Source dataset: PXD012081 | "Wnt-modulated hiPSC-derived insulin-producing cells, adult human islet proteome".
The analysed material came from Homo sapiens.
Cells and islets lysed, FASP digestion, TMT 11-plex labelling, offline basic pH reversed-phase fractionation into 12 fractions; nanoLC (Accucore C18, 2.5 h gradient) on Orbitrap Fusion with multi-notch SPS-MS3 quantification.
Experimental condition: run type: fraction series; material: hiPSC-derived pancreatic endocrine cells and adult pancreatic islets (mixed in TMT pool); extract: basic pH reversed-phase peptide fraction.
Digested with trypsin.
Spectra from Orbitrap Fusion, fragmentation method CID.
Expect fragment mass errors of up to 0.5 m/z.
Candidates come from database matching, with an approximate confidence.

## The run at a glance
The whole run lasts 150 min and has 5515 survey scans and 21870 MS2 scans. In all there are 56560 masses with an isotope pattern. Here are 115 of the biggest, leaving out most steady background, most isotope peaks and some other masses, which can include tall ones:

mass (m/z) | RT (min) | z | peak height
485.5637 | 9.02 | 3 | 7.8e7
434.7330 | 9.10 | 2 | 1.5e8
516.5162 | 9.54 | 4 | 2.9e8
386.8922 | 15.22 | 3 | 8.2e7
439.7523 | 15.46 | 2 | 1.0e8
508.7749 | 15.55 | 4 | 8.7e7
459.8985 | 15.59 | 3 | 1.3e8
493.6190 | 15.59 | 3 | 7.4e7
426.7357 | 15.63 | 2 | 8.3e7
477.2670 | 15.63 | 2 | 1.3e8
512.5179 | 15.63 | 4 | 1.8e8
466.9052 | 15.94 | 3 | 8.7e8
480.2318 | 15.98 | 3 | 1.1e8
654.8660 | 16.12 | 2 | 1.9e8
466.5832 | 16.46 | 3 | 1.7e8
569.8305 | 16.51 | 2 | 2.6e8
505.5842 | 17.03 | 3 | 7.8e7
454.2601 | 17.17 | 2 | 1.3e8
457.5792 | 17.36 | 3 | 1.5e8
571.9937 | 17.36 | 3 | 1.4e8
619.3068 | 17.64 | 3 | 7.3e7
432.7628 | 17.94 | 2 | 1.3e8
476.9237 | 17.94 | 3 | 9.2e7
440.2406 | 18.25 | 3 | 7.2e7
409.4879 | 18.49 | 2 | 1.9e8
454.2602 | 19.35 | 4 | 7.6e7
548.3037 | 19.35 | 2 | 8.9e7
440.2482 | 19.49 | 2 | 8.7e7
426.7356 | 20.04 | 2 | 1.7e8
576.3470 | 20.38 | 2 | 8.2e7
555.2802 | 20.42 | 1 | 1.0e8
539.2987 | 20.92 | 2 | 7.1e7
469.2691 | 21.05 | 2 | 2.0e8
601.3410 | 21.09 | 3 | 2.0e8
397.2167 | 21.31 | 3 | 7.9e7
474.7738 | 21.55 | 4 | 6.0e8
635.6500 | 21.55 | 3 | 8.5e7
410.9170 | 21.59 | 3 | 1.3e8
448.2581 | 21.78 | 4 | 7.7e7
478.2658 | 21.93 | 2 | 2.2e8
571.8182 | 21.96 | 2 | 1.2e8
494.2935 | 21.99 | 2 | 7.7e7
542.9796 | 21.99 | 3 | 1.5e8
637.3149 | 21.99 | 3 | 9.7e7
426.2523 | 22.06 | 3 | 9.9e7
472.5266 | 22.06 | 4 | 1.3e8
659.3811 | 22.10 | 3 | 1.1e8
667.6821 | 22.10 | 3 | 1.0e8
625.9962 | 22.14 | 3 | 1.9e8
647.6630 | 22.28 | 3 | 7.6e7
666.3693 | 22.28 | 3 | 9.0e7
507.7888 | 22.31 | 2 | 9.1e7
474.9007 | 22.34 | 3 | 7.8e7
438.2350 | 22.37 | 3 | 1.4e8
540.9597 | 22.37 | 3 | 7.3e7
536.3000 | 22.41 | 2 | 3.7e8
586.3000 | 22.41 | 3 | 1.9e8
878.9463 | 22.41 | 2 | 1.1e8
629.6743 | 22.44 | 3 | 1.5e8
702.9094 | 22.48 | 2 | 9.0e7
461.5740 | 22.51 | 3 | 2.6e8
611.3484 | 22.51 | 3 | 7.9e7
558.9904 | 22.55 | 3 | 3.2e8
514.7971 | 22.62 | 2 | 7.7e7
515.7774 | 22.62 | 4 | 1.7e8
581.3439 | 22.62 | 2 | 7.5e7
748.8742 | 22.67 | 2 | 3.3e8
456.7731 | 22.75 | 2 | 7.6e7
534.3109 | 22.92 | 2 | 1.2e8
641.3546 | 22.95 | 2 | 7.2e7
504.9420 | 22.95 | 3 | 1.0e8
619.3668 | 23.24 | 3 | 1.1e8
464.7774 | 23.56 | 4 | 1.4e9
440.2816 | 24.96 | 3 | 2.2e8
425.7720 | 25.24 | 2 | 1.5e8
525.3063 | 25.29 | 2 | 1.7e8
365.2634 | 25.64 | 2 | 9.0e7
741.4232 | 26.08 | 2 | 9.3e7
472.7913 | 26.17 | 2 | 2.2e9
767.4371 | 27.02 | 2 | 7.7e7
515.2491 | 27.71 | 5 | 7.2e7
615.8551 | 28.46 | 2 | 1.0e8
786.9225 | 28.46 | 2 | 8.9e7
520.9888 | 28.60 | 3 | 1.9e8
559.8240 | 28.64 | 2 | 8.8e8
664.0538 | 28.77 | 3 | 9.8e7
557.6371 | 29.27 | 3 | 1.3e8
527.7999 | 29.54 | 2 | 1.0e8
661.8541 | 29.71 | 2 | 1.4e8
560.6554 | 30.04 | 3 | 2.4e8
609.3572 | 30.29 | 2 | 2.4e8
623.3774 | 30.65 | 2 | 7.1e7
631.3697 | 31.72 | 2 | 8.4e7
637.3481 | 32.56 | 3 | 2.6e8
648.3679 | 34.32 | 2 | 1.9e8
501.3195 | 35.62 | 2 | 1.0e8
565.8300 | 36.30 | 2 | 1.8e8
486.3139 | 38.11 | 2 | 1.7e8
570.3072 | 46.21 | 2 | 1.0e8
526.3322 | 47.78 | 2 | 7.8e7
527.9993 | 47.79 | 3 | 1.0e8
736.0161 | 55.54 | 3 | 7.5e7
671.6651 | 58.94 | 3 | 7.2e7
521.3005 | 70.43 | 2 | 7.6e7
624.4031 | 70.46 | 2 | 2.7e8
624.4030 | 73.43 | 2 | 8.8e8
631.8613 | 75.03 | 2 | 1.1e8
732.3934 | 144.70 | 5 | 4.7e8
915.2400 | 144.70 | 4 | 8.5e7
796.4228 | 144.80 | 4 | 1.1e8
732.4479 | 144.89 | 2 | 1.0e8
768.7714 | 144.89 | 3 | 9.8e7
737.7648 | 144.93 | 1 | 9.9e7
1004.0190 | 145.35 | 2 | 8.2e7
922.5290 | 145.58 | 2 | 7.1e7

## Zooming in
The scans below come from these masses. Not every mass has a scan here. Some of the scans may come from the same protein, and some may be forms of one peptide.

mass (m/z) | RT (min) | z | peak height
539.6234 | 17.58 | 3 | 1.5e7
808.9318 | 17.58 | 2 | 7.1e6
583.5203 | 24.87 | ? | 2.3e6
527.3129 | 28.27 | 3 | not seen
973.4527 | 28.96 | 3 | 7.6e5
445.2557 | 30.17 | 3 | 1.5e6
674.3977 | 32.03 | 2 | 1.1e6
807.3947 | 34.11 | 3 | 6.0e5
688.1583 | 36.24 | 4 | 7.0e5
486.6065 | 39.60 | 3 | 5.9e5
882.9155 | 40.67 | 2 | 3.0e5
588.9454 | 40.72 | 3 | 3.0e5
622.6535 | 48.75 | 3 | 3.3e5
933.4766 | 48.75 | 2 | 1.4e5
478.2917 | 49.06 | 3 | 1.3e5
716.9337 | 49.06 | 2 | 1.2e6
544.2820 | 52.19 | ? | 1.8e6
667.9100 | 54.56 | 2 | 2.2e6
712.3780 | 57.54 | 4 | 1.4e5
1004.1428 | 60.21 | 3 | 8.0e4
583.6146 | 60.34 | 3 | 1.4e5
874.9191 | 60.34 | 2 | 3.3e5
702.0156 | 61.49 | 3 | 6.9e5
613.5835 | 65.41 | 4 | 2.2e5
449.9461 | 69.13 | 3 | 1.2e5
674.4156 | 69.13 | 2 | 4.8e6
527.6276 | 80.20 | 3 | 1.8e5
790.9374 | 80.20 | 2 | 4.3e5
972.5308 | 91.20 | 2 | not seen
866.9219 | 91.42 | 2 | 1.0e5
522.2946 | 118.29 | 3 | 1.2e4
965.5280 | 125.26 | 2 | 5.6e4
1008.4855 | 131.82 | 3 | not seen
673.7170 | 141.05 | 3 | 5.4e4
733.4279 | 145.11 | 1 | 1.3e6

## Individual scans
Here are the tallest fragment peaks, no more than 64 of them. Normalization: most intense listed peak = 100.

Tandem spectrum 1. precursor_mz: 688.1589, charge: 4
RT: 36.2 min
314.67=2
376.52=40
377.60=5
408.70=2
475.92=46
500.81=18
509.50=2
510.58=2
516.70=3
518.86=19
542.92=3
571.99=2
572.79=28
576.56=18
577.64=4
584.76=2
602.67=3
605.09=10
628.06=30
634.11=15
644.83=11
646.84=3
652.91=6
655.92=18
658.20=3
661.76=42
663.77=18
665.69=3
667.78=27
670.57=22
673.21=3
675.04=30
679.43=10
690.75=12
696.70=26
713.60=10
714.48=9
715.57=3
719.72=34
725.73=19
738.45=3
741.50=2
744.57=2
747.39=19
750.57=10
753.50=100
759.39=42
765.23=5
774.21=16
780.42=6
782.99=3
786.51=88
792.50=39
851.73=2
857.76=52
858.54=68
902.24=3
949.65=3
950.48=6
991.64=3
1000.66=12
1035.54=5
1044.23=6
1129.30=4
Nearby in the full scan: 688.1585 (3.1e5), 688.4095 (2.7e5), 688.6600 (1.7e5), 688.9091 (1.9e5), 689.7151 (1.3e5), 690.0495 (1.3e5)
Peptide: [TMT6plex]-K[TMT6plex]K[TMT6plex]EVDATSPAPSTSSTVK[TMT6plex] - 99%
Source protein: Gamma-interferon-inducible protein 16 (IFI16, Q16666)
Fragment ions:
  376.52 y1+
  576.56 y3+
  663.77 y4+
  750.57 y5+
  851.73 y6+
  602.67 y10++
  644.83 b5++
  774.21 b8++
  572.79 b10+++
  605.09 b11+++
  950.48 b12++
  634.11 b12+++
  1000.66 b13++
  667.78 b13+++
  1044.23 b14++
  725.73 b15+++
  759.39 b16+++
  792.50 b17+++
  696.70 y12++ or b14+++
  377.60 y1+ isotope
  577.64 y3+ isotope

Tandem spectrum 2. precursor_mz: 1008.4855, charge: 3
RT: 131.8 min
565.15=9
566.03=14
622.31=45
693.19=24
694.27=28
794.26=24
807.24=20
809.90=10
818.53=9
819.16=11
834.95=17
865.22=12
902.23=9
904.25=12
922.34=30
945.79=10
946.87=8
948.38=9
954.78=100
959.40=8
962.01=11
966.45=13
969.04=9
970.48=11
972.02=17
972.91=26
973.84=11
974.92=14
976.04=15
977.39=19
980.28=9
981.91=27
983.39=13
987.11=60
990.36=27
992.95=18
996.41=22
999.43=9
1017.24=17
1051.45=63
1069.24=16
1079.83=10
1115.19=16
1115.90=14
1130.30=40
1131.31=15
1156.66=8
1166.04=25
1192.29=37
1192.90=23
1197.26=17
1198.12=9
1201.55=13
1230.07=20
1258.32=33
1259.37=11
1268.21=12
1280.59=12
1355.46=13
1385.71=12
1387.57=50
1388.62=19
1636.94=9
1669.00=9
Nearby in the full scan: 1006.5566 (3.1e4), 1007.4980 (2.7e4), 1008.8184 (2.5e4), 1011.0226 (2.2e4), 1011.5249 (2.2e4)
Peptide: [TMT6plex]-SSEC[Carbamidomethyl]NPLLQEPIASAQFGATAGTEC[Carbamidomethyl]R - 99%
Source protein: Methyl-CpG-binding domain protein 4 (MBD4, O95243)
Fragment ions:
  565.15 y4+
  622.31 y5+
  794.26 y7+
  865.22 y8+
  922.34 y9+
  1069.24 y10+
  1355.46 y13+
  807.24 b5+
  904.25 b6+
  1017.24 b7+
  1130.30 b8+
  1387.57 b10+
  834.95 b13++
  1051.45 b17++
  1201.55 b21++
  1230.07 b22++
  1280.59 b23++
  809.90 y16-H2O++
  999.43 b7-H2O+
  969.04 b16-H2O++
  693.19 y6+ or b4+
  1166.04 y22++ or b20++
  1131.31 b8+ isotope
  1388.62 b10+ isotope

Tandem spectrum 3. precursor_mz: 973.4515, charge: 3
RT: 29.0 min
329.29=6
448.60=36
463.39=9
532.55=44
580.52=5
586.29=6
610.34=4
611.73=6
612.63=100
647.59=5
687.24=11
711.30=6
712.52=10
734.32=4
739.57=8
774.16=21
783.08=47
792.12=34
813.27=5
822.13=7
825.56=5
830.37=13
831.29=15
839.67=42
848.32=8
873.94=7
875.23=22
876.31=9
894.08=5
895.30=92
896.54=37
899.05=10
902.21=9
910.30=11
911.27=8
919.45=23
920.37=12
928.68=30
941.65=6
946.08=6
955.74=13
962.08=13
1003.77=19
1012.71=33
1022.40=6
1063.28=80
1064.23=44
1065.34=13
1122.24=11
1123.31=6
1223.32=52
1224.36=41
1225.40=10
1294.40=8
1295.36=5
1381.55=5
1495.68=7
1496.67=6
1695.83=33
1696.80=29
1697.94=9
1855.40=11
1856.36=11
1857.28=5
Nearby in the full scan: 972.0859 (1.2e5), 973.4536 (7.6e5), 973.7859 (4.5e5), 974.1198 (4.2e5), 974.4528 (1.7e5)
Peptide: [TMT6plex]-GGAGNTSTSC[Carbamidomethyl]GDSNSIC[Carbamidomethyl]PAPSTM[Oxidation]SK[TMT6plex] - 99%
Source protein: Ribose-5-phosphate isomerase (RPIA, P49247)
Fragment ions:
  463.39 y2+
  610.34 y3+
  711.30 y4+
  895.30 y6+
  448.60 y6++
  1063.28 y8+
  532.55 y8++
  1223.32 y9+
  612.63 y9++
  712.52 y11++
  813.27 y13++
  899.05 y15++
  1022.40 y17++
  586.29 b5+
  687.24 b6+
  774.16 b7+
  875.23 b8+
  962.08 b9+
  1122.24 b10+
  1294.40 b12+
  647.59 b12++
  1381.55 b13+
  792.12 b15++
  848.32 b16++
  1855.40 b17+
  928.68 b17++
  1012.71 b19++
  919.45 b17-H2O++
  1003.77 b19-H2O++ or b19-NH3++
  876.31 b8+ isotope
  1064.23 y8+ isotope
  1123.31 b10+ isotope
  1224.36 y9+ isotope
  1295.36 b12+ isotope
  1856.36 b17+ isotope

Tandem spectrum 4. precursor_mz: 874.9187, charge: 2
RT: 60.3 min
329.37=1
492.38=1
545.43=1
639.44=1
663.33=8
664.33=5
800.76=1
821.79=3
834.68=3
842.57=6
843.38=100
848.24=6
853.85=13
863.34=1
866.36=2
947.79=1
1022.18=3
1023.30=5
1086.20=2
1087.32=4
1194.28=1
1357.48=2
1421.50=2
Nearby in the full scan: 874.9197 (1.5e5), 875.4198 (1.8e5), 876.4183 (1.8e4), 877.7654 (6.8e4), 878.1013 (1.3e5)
Peptide: [TMT6plex]-VYFGM[Oxidation]QDGSVNMR - 90%
Source protein: Ribose-5-phosphate isomerase (RPIA, P49247)
Fragment ions:
  663.33 y6+
  492.38 b2+
  639.44 b3+
  843.38 b5+

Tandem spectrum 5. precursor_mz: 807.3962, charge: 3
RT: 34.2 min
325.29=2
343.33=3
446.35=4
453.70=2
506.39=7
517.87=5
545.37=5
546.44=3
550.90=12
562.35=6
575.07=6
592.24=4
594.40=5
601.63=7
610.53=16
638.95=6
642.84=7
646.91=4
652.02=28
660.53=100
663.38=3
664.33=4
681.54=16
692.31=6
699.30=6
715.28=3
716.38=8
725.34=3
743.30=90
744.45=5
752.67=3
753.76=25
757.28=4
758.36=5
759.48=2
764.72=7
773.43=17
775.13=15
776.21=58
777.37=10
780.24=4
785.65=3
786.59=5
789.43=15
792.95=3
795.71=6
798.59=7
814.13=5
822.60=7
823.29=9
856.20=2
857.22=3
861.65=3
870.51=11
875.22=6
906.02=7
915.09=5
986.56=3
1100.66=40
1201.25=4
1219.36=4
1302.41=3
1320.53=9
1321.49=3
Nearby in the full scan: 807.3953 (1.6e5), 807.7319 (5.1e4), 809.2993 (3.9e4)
Peptide: [TMT6plex]-NHLSPQQGGATPQVPSPC[Carbamidomethyl]C[Carbamidomethyl]R - 99%
Source protein: Sentrin-specific protease 3 (SENP3, Q9H4L4)
Fragment ions:
  776.21 y6+
  875.22 y7+
  1100.66 y9+
  550.90 y9++
  870.51 y16++
  594.40 b3+
  681.54 b4+
  610.53 b10++
  1320.53 b11+
  660.53 b11++
  773.43 b13++
  823.29 b14++
  915.09 b16++
  663.38 b4-H2O+
  664.33 b4-NH3+
  652.02 b11-H2O++
  777.37 y6+ isotope
  1321.49 b11+ isotope

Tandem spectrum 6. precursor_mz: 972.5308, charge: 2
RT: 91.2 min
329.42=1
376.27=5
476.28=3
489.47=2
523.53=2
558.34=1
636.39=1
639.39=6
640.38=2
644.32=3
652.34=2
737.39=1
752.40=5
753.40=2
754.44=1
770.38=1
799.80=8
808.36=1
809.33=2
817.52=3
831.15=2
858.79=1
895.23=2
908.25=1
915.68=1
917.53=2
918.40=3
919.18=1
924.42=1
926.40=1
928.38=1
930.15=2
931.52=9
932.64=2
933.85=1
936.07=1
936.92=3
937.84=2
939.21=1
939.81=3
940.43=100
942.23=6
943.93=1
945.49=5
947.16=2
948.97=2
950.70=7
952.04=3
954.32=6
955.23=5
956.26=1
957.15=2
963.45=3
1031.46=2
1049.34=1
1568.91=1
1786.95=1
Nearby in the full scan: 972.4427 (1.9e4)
Peptide: [TMT6plex]-TLNGSEM[Oxidation]ASATLFK[TMT6plex] - 90%
Source protein: Sex comb on midleg-like protein 2 (SCML2, Q9UQR0)
Fragment ions:
  376.27 y1+
  1031.46 b8-H2O+
  963.45 parent-H2O++

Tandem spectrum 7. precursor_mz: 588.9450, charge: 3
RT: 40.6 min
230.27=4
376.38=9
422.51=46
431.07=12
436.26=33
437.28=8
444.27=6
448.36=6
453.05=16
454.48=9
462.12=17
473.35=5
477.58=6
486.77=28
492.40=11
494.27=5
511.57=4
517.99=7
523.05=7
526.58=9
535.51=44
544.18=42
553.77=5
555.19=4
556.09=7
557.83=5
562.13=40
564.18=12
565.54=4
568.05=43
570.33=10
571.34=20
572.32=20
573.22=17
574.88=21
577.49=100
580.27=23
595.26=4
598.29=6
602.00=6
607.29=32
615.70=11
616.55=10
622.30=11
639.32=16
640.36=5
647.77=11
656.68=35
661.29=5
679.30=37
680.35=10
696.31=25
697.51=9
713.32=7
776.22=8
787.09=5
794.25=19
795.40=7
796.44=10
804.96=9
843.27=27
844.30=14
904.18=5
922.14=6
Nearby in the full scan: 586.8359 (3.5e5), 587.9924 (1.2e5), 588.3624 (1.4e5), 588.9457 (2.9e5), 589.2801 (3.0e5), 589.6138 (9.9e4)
Compared with scan 4, this peptide measures about 15.99 Da heavier. Recurring here: scan 4's b2+, b3+ and b5+. Shifted by that mass: that scan's y6+ to 679.30.
Peptide: [TMT6plex]-VYFGM[Oxidation]QDGSVNM[Oxidation]R - 99%
Source protein: Ribose-5-phosphate isomerase (RPIA, P49247)
Fragment ions:
  436.26 y3+
  622.30 y5+
  679.30 y6+
  794.25 y7+
  462.12 y8++
  535.51 y9++
  564.18 y10++
  492.40 b2+
  639.32 b3+
  696.31 b4+
  843.27 b5+
  544.18 b7++
  572.32 b8++
  615.70 b9++
  661.29 y6-H2O+
  713.32 b11-H2O++
  437.28 y3+ isotope
  640.36 b3+ isotope
  680.35 y6+ isotope
  697.51 b4+ isotope
  795.40 y7+ isotope
  844.30 b5+ isotope

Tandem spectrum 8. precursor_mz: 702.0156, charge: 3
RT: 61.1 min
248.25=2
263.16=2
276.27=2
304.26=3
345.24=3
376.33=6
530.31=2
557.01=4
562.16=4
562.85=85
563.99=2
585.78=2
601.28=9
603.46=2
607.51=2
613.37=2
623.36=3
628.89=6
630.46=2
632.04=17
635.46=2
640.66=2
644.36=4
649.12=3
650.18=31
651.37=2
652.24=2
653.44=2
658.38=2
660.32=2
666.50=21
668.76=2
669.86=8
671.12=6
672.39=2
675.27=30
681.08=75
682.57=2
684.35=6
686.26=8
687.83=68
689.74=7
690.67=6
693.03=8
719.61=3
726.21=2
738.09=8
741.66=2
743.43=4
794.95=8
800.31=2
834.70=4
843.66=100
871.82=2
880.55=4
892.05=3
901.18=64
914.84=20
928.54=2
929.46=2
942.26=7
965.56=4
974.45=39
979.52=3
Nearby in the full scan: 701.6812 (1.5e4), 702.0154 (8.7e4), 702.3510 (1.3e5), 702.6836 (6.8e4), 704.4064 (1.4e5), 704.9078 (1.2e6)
Peptide: none found

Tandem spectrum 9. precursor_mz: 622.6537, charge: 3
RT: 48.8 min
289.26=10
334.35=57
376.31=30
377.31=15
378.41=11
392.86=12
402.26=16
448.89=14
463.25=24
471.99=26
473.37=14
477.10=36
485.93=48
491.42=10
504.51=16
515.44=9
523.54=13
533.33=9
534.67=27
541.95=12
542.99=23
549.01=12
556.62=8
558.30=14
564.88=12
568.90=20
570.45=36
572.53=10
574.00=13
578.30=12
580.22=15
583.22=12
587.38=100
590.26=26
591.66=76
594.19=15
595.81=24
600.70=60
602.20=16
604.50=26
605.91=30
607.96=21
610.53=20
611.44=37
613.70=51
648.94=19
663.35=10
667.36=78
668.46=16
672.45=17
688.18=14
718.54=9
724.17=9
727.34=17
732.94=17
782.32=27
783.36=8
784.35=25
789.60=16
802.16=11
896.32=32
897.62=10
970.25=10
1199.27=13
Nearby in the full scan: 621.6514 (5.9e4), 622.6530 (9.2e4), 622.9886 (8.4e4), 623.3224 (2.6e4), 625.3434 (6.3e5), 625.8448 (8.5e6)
Peptide: [TMT6plex]-TGPQNGWNDPPALNR - 99%
Source protein: Protein transport protein Sec31A (SEC31A, O94979)
Fragment ions:
  289.26 y2+
  402.26 y3+
  473.37 y4+
  667.36 y6+
  334.35 y6++
  782.32 y7+
  896.32 y8+
  448.89 y8++
  541.95 y9++
  727.34 b5+
  784.35 b6+
  485.93 b7++
  542.99 b8++
  600.70 b9++
  648.94 b10++
  732.94 b12++
  789.60 b13++
  570.45 y10++ or y5+
  668.46 y6+ isotope
  783.36 y7+ isotope

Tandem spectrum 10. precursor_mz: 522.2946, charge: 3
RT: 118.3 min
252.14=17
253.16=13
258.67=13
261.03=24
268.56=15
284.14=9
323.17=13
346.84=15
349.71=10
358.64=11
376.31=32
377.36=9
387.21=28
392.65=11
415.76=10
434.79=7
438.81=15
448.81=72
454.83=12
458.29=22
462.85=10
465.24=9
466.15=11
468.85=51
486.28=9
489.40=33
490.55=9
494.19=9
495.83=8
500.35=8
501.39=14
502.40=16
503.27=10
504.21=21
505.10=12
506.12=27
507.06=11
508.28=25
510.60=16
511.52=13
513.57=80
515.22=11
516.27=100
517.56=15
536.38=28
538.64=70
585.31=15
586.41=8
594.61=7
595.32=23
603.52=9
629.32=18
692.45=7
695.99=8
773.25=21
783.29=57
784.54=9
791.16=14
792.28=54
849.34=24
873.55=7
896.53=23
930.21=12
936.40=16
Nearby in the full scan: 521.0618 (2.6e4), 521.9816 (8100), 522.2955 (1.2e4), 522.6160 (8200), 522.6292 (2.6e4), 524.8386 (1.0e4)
Peptide: [TMT6plex]-AQSSLGYIPLMR - 99%
Source protein: Serine/threonine-protein kinase D2 (PRKD2, Q9BZL6)
Fragment ions:
  629.32 y5+
  792.28 y6+
  849.34 y7+
  773.25 b6+
  387.21 b6++
  936.40 b7+
  468.85 b7++
  695.99 b11++
  585.31 b4-H2O+
  516.27 y4+ or b3+

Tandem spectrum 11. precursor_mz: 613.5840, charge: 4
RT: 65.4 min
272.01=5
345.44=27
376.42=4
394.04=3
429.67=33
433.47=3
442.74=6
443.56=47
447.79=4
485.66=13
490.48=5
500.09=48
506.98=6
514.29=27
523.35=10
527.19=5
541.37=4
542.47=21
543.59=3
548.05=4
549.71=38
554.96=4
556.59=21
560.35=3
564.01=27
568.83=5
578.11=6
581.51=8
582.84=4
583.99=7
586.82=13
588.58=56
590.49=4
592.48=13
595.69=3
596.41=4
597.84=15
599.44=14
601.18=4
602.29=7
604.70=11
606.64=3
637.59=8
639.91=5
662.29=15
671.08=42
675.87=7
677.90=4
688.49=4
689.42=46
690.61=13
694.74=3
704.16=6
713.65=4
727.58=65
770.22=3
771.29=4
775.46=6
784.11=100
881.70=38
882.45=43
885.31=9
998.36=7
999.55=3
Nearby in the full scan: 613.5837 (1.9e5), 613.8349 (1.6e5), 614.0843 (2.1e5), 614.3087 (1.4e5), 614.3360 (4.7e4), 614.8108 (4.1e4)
Peptide: [TMT6plex]-QALM[Oxidation]PVILQDAPSAPGHAPHR - 90%
Source protein: Serine/threonine-protein kinase D2 (PRKD2, Q9BZL6)
Fragment ions:
  549.71 y11++
  671.08 y13++
  727.58 y14++
  485.66 y14+++
  784.11 y15++
  523.35 y15+++
  882.45 y17++
  588.58 y17+++
  637.59 y18+++
  542.47 b3+
  689.42 b4+
  345.44 b4++
  443.56 b6++
  500.09 b7++
  713.65 b11++
  599.44 y5-H2O+
  597.84 y12-H2O++
  543.59 b3+ isotope
  690.61 b4+ isotope

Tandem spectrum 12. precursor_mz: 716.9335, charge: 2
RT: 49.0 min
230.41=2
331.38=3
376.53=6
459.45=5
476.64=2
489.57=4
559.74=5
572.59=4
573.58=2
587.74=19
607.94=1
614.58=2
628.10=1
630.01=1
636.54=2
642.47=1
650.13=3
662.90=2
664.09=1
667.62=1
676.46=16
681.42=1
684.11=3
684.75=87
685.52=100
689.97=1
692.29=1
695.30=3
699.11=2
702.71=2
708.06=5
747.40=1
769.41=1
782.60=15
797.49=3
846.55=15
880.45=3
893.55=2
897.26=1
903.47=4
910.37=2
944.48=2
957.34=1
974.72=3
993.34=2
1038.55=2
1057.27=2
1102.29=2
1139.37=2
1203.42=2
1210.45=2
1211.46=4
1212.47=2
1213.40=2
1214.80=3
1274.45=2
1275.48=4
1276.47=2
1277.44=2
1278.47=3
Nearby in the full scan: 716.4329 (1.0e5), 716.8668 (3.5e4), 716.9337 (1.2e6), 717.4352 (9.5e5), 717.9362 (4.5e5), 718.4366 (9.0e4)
Peptide: [TMT6plex]-TQQPLM[Oxidation]LK[TMT6plex] - 99%
Source protein: Isoform 2 of Tubulin-specific chaperone E (TBCE, Q15813-2) (or a close relative)
Fragment ions:
  376.53 y1+
  489.57 y2+
  846.55 y5+
  974.72 y6+
  331.38 b1+
  459.45 b2+
  587.74 b3+
  684.75 b4+
  797.49 b5+
  944.48 b6+
  708.06 parent-H2O++

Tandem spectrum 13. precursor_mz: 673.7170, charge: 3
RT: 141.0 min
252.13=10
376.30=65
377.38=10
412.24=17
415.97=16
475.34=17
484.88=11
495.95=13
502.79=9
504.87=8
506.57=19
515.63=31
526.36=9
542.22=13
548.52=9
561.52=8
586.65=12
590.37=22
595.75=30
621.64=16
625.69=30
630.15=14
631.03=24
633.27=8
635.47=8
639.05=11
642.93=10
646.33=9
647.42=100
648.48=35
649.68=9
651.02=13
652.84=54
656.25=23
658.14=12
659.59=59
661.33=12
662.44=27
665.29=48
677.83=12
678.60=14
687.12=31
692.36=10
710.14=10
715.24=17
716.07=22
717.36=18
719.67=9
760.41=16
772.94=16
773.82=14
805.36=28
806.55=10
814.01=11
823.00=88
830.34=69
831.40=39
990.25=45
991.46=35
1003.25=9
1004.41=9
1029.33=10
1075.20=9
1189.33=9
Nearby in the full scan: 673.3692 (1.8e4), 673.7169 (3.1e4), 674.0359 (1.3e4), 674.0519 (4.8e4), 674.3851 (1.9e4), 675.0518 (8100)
Peptide: [TMT6plex]-NPYLIC[Carbamidomethyl]PATIGDVK[TMT6plex] - 99%
Source protein: Sex comb on midleg-like protein 2 (SCML2, Q9UQR0)
Fragment ions:
  376.30 y1+
  475.34 y2+
  590.37 y3+
  647.42 y4+
  760.41 y5+
  515.63 y8++
  717.36 b4+
  687.12 b10++
  772.94 b12++
  677.83 b10-H2O++
  377.38 y1+ isotope
  648.48 y4+ isotope

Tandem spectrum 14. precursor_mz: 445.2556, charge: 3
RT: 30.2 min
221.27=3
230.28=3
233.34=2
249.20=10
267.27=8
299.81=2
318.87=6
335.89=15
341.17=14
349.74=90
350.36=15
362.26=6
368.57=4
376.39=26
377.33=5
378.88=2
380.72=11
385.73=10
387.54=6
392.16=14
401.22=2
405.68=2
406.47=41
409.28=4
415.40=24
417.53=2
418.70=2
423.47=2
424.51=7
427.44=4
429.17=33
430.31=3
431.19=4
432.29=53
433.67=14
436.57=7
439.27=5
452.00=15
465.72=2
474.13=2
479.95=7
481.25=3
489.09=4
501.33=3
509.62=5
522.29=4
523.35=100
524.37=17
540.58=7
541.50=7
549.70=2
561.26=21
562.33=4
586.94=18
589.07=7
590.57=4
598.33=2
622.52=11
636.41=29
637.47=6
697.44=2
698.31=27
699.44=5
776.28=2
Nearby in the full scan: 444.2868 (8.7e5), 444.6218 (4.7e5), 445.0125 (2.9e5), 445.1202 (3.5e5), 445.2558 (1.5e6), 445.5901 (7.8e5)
Peptide: [TMT6plex]-SDEHIFK[TMT6plex] - 99%
Source protein: Protein C-mannosyl-transferase DPY19L3 (DPY19L3, Q6ZPD9)
Fragment ions:
  376.39 y1+
  523.35 y2+
  636.41 y3+
  452.00 y5++
  432.29 b2+
  561.26 b3+
  698.31 b4+
  349.74 b4++
  406.47 b5++
  377.33 y1+ isotope
  524.37 y2+ isotope
  562.33 b3+ isotope
  637.47 y3+ isotope
  699.44 b4+ isotope

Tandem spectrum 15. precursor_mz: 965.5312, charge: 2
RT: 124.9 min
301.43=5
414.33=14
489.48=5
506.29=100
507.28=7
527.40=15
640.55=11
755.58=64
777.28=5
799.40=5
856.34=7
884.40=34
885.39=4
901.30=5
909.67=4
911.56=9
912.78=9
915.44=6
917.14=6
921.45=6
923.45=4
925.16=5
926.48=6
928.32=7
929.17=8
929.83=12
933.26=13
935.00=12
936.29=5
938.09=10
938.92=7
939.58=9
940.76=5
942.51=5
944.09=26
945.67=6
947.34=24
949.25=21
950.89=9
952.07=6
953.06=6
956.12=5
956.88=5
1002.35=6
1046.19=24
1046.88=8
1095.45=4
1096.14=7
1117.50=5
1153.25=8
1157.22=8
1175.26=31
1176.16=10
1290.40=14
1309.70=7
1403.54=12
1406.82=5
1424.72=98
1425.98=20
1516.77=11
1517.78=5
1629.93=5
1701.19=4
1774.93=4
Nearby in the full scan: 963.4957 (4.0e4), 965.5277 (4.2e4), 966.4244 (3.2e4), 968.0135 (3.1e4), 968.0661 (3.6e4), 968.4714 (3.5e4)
Peptide: [TMT6plex]-AIILDEPTAGVDPYAR - 99%
Source protein: ATP-binding cassette sub-family A member 2 (ABCA2, Q9BZC7)
Fragment ions:
  506.29 y4+
  777.28 y7+
  949.25 y9+
  1046.19 y10+
  1175.26 y11+
  1290.40 y12+
  1403.54 y13+
  1516.77 y14+
  1629.93 y15+
  414.33 b2+
  527.40 b3+
  640.55 b4+
  755.58 b5+
  884.40 b6+
  1309.70 b11+
  1424.72 b12+
  1406.82 b12-H2O+
  856.34 a6+
  507.28 y4+ isotope
  885.39 b6+ isotope
  1176.16 y11+ isotope
  1517.78 y14+ isotope

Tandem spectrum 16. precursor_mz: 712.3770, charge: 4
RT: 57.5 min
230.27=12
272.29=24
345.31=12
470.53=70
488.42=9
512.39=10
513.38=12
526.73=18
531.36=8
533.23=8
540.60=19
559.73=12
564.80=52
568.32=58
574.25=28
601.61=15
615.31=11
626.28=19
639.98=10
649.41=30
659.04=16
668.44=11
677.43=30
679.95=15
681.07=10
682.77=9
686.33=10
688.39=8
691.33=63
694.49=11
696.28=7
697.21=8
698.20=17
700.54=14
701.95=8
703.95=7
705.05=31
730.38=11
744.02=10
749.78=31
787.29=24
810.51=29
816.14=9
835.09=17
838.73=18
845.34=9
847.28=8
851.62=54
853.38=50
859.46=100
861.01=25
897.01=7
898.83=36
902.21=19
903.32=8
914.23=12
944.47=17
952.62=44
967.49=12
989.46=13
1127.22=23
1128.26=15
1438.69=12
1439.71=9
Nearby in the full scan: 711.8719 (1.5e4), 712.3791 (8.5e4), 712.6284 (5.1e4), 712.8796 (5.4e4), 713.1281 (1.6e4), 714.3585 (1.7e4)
Peptide: [TMT6plex]-DPALC[Carbamidomethyl]QHK[TMT6plex]PLTPQGDELSEPR - 99%
Source protein: Ubiquitin carboxyl-terminal hydrolase 32 (USP32, Q8NFA0)
Fragment ions:
  272.29 y2+
  730.38 y6+
  845.34 y7+
  902.21 y8+
  1127.22 y10+
  1438.69 y13+
  898.83 y14++
  967.49 y15++
  626.28 b4+
  914.23 b6+
  705.05 b8++
  574.25 b11+++
  787.29 b17+++
  816.14 b18+++
  859.46 b19+++
  851.62 b11-H2O++
  903.32 y8+ isotope
  1128.26 y10+ isotope
  1439.71 y13+ isotope

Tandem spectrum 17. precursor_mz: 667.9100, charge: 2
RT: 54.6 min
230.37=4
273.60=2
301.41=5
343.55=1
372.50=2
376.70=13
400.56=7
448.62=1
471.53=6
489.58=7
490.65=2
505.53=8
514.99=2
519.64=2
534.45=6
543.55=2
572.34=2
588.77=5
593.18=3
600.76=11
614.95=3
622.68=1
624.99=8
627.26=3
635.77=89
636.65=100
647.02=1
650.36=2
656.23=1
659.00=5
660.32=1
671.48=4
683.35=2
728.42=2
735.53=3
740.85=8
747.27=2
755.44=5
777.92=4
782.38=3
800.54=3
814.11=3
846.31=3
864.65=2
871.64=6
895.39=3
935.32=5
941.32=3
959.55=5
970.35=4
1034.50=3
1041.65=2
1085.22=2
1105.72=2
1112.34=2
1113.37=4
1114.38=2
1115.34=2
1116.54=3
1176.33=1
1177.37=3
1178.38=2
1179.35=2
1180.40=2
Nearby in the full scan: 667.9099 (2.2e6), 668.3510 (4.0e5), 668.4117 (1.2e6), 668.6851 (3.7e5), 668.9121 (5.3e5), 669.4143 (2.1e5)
Peptide: [TMT6plex]-AVAEM[Oxidation]VLK[TMT6plex] - 95%
Source protein: FAD-dependent oxidoreductase domain-containing protein 1 (FOXRED1, Q96CU9)
Fragment ions:
  376.70 y1+
  489.58 y2+
  588.77 y3+
  735.53 y4+
  864.65 y5+
  301.41 b1+
  400.56 b2+
  600.76 b4+
  959.55 b7+
  372.50 a2+
  490.65 y2+ isotope

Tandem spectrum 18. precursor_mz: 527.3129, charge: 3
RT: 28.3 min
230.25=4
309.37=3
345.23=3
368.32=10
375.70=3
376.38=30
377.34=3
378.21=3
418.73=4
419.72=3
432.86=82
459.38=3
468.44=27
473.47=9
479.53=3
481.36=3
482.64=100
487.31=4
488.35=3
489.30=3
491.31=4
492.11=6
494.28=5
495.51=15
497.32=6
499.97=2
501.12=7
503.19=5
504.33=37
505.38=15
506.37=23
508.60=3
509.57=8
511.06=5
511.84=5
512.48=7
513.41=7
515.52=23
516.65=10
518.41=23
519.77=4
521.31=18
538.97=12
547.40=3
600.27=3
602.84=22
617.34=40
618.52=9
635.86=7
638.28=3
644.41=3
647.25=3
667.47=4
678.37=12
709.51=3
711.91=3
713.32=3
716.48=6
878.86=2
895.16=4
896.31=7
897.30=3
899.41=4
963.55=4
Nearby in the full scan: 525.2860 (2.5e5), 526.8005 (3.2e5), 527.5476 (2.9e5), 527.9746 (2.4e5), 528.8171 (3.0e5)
Peptide: [TMT6plex]-FVDLC[Carbamidomethyl]VLQK[TMT6plex] - 99%
Source protein: Isoform 2 of Tubulin-specific chaperone E (TBCE, Q15813-2)
Fragment ions:
  376.38 y1+
  504.33 y2+
  617.34 y3+
  716.48 y4+
  495.51 y6++
  432.86 b5++
  963.55 b6+
  482.64 b6++
  538.97 b7++
  473.47 b6-H2O++
  602.84 b8++ or y8++
  521.31 parent-H2O+++
  505.38 y2+ isotope
  618.52 y3+ isotope

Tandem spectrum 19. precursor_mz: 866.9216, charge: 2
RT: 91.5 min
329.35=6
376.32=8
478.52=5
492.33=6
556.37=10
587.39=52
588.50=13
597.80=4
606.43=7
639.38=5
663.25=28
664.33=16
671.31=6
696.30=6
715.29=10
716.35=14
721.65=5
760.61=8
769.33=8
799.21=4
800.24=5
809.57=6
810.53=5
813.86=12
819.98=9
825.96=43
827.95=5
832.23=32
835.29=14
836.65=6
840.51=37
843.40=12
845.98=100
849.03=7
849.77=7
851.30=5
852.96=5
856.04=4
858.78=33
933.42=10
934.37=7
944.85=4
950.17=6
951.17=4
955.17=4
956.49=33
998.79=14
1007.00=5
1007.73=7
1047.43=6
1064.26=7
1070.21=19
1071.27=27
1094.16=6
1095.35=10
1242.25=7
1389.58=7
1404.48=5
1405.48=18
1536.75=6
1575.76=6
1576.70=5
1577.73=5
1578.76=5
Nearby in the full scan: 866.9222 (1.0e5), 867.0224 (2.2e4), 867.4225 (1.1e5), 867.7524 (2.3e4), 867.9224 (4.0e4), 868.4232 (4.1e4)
Compared with scan 4, the neutral mass is about 15.99 Da lighter. Recurring here: scan 4's b2+, b3+ and y6+.
Peptide: [TMT6plex]-VYFGMQDGSVNMR - 90%
Source protein: Ribose-5-phosphate isomerase (RPIA, P49247)
Fragment ions:
  606.43 y5+
  663.25 y6+
  1404.48 y12+
  329.35 b1+
  492.33 b2+
  639.38 b3+
  696.30 b4+
  809.57 b5-H2O+
  858.78 parent-NH3++
  664.33 y6+ isotope

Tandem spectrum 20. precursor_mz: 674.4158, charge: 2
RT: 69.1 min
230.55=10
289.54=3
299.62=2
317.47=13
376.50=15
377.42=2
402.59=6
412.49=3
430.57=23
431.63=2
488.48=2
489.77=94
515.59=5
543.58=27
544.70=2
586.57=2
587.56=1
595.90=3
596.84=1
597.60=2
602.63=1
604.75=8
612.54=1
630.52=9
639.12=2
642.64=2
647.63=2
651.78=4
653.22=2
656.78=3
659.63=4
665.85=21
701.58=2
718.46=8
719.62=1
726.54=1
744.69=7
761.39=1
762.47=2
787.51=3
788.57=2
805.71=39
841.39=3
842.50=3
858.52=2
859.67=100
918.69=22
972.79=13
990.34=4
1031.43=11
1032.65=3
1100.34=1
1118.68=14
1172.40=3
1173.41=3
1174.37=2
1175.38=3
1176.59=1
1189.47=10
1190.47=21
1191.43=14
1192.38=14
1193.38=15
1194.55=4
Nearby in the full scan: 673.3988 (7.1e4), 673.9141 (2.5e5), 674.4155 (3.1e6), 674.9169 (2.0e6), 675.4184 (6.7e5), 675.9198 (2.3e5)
Peptide: [TMT6plex]-SLLSNDLK[TMT6plex] - 99%
Source protein: Gamma-interferon-inducible protein 16 (IFI16, Q16666) (or a close relative)
Fragment ions:
  376.50 y1+
  489.77 y2+
  604.75 y3+
  718.46 y4+
  805.71 y5+
  918.69 y6+
  317.47 b1+
  430.57 b2+
  543.58 b3+
  630.52 b4+
  744.69 b5+
  859.67 b6+
  972.79 b7+
  412.49 b2-H2O+
  289.54 a1+
  402.59 a2+
  515.59 a3+
  665.85 parent-H2O++
  377.42 y1+ isotope
  431.63 b2+ isotope
  544.70 b3+ isotope
  719.62 y4+ isotope

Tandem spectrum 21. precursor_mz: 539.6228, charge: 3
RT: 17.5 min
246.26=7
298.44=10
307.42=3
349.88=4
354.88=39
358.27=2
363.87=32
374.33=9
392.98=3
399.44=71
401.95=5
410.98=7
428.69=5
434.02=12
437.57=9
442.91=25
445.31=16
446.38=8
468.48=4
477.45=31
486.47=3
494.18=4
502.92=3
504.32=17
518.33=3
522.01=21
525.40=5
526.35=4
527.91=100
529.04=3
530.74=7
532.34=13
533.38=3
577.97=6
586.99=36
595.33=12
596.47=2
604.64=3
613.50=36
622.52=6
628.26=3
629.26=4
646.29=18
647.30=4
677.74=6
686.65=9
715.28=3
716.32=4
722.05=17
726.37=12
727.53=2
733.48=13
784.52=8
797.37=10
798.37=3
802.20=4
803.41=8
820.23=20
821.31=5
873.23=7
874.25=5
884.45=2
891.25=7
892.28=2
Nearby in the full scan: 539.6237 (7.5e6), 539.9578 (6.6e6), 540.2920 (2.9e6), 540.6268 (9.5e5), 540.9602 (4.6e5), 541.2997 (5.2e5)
Peptide: [TMT6plex]-APQSLASSNSAQAR - 99%
Source protein: Neuronal migration protein doublecortin (DCX, O43602)
Fragment ions:
  246.26 y2+
  374.33 y3+
  445.31 y4+
  532.34 y5+
  646.29 y6+
  733.48 y7+
  820.23 y8+
  410.98 y8++
  502.92 y10++
  726.37 b5+
  363.87 b5++
  797.37 b6+
  399.44 b6++
  884.45 b7+
  442.91 b7++
  586.99 b10++
  686.65 b12++
  722.05 b13++
  595.33 b4-H2O+
  434.02 b7-H2O++
  477.45 b8-H2O++
  613.50 b4+ or b11-H2O++
  533.38 y5+ isotope
  647.30 y6+ isotope
  727.53 b5+ isotope
  798.37 b6+ isotope
  821.31 y8+ isotope

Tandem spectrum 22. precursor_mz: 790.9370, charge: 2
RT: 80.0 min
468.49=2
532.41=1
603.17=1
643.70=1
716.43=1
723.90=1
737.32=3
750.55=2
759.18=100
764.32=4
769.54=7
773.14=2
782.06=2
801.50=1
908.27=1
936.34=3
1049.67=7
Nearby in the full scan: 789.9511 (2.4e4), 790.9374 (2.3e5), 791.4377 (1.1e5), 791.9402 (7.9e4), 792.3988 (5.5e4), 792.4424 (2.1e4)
Peptide: [TMT6plex]-AQSSLGYIPLM[Oxidation]R - 90%
Source protein: Serine/threonine-protein kinase D2 (PRKD2, Q9BZL6)
Fragment ions:
  773.14 b6+
  936.34 b7+
  1049.67 b8+
  782.06 parent-H2O++

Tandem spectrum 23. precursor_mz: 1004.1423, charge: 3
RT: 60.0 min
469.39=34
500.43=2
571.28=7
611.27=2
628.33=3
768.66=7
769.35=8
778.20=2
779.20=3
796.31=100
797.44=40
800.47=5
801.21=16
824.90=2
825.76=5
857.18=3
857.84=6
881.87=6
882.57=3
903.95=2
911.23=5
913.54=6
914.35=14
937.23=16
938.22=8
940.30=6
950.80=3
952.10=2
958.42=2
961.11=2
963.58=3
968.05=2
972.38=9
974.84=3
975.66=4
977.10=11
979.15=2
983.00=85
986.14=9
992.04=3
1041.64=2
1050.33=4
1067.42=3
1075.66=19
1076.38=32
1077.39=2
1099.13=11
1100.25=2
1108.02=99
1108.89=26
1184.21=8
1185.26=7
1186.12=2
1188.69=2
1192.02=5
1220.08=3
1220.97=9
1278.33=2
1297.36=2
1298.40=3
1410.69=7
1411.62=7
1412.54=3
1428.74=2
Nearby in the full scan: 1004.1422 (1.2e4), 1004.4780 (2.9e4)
Peptide: [TMT6plex]-NRQPPDSGPM[Oxidation]C[Carbamidomethyl]DLLWSDPQPQNGR - 90%
Source protein: Serine/threonine-protein phosphatase 5 (PPP5C, P53041)
Fragment ions:
  571.28 y5+
  796.31 y7+
  911.23 y8+
  1410.69 y12+
  1192.02 y21++
  500.43 b2+
  628.33 b3+
  937.23 b6+
  469.39 b6++
  801.21 b12++
  914.35 b14++
  1050.33 b16++
  1108.02 b17++
  1220.97 b19++
  611.27 b3-NH3+
  1099.13 b17-H2O++
  797.44 y7+ isotope
  938.22 b6+ isotope
  1411.62 y12+ isotope

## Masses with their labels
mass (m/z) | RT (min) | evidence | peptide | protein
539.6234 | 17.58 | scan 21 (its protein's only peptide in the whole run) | [TMT6plex]-APQSLASSNSAQAR | DCX (rests on one peptide)
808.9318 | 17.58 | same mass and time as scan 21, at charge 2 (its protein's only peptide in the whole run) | [TMT6plex]-APQSLASSNSAQAR | DCX (rests on one peptide)
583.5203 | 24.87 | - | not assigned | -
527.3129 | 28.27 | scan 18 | [TMT6plex]-FVDLC[Carbamidomethyl]VLQK[TMT6plex] | TBCE
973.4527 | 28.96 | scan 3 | [TMT6plex]-GGAGNTSTSC[Carbamidomethyl]GDSNSIC[Carbamidomethyl]PAPSTM[Oxidation]SK[TMT6plex] | RPIA
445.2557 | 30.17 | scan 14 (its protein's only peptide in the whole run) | [TMT6plex]-SDEHIFK[TMT6plex] | DPY19L3 (rests on one peptide)
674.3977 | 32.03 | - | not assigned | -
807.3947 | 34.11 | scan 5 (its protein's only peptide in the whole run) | [TMT6plex]-NHLSPQQGGATPQVPSPC[Carbamidomethyl]C[Carbamidomethyl]R | SENP3 (rests on one peptide)
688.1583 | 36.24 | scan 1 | [TMT6plex]-K[TMT6plex]K[TMT6plex]EVDATSPAPSTSSTVK[TMT6plex] | IFI16
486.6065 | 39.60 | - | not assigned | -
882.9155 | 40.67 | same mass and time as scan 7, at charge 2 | [TMT6plex]-VYFGM[Oxidation]QDGSVNM[Oxidation]R | RPIA
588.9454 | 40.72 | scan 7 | [TMT6plex]-VYFGM[Oxidation]QDGSVNM[Oxidation]R | RPIA
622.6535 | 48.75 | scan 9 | [TMT6plex]-TGPQNGWNDPPALNR | SEC31A
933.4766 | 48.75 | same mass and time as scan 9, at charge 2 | [TMT6plex]-TGPQNGWNDPPALNR | SEC31A
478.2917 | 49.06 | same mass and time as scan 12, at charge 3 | [TMT6plex]-TQQPLM[Oxidation]LK[TMT6plex] | TBCE (or a close relative)
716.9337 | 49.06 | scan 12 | [TMT6plex]-TQQPLM[Oxidation]LK[TMT6plex] | TBCE (or a close relative)
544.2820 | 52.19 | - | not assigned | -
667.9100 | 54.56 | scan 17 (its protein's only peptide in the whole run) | [TMT6plex]-AVAEM[Oxidation]VLK[TMT6plex] | FOXRED1 (rests on one peptide)
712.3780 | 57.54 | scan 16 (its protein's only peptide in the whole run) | [TMT6plex]-DPALC[Carbamidomethyl]QHK[TMT6plex]PLTPQGDELSEPR | USP32 (rests on one peptide)
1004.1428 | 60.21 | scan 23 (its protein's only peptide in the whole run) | [TMT6plex]-NRQPPDSGPM[Oxidation]C[Carbamidomethyl]DLLWSDPQPQNGR | PPP5C (rests on one peptide)
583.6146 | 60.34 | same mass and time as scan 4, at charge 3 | [TMT6plex]-VYFGM[Oxidation]QDGSVNMR | RPIA
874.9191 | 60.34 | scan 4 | [TMT6plex]-VYFGM[Oxidation]QDGSVNMR | RPIA
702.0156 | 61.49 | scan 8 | not assigned | -
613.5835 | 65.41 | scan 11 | [TMT6plex]-QALM[Oxidation]PVILQDAPSAPGHAPHR | PRKD2
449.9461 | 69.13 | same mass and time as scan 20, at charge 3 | [TMT6plex]-SLLSNDLK[TMT6plex] | IFI16 (or a close relative)
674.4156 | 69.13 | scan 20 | [TMT6plex]-SLLSNDLK[TMT6plex] | IFI16 (or a close relative)
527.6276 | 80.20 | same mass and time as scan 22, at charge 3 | [TMT6plex]-AQSSLGYIPLM[Oxidation]R | PRKD2
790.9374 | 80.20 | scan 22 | [TMT6plex]-AQSSLGYIPLM[Oxidation]R | PRKD2
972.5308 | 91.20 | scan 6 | [TMT6plex]-TLNGSEM[Oxidation]ASATLFK[TMT6plex] | SCML2
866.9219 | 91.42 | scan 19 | [TMT6plex]-VYFGMQDGSVNMR | RPIA
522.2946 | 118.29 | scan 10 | [TMT6plex]-AQSSLGYIPLMR | PRKD2
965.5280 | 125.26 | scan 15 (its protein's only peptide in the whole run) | [TMT6plex]-AIILDEPTAGVDPYAR | ABCA2 (rests on one peptide)
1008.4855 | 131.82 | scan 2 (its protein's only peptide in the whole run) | [TMT6plex]-SSEC[Carbamidomethyl]NPLLQEPIASAQFGATAGTEC[Carbamidomethyl]R | MBD4 (rests on one peptide)
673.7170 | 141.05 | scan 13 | [TMT6plex]-NPYLIC[Carbamidomethyl]PATIGDVK[TMT6plex] | SCML2
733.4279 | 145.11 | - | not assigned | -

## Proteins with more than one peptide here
- Scans 1 and 20: 2 peptides of Gamma-interferon-inducible protein 16 (IFI16, Q16666). These scans cover residues 27-34 and 99-116 of its 785 residues. 1 of the peptides could also come from a close relative.
- Scans 3, 4, 7 and 19: 2 peptides of Ribose-5-phosphate isomerase (RPIA, P49247). These scans cover residues 53-77 and 294-306 of its 311 residues.
- Scans 6 and 13: 2 peptides of Sex comb on midleg-like protein 2 (SCML2, Q9UQR0). These scans cover residues 148-161 and 185-198 of its 700 residues.
- Scans 10, 11 and 22: 2 peptides of Serine/threonine-protein kinase D2 (PRKD2, Q9BZL6). These scans cover residues 372-383 and 506-526 of its 878 residues.
- Scans 12 and 18: 2 peptides of Isoform 2 of Tubulin-specific chaperone E (TBCE, Q15813-2). These scans cover residues 241-249 and 486-493 of its 578 residues. 1 of the peptides could also come from a close relative.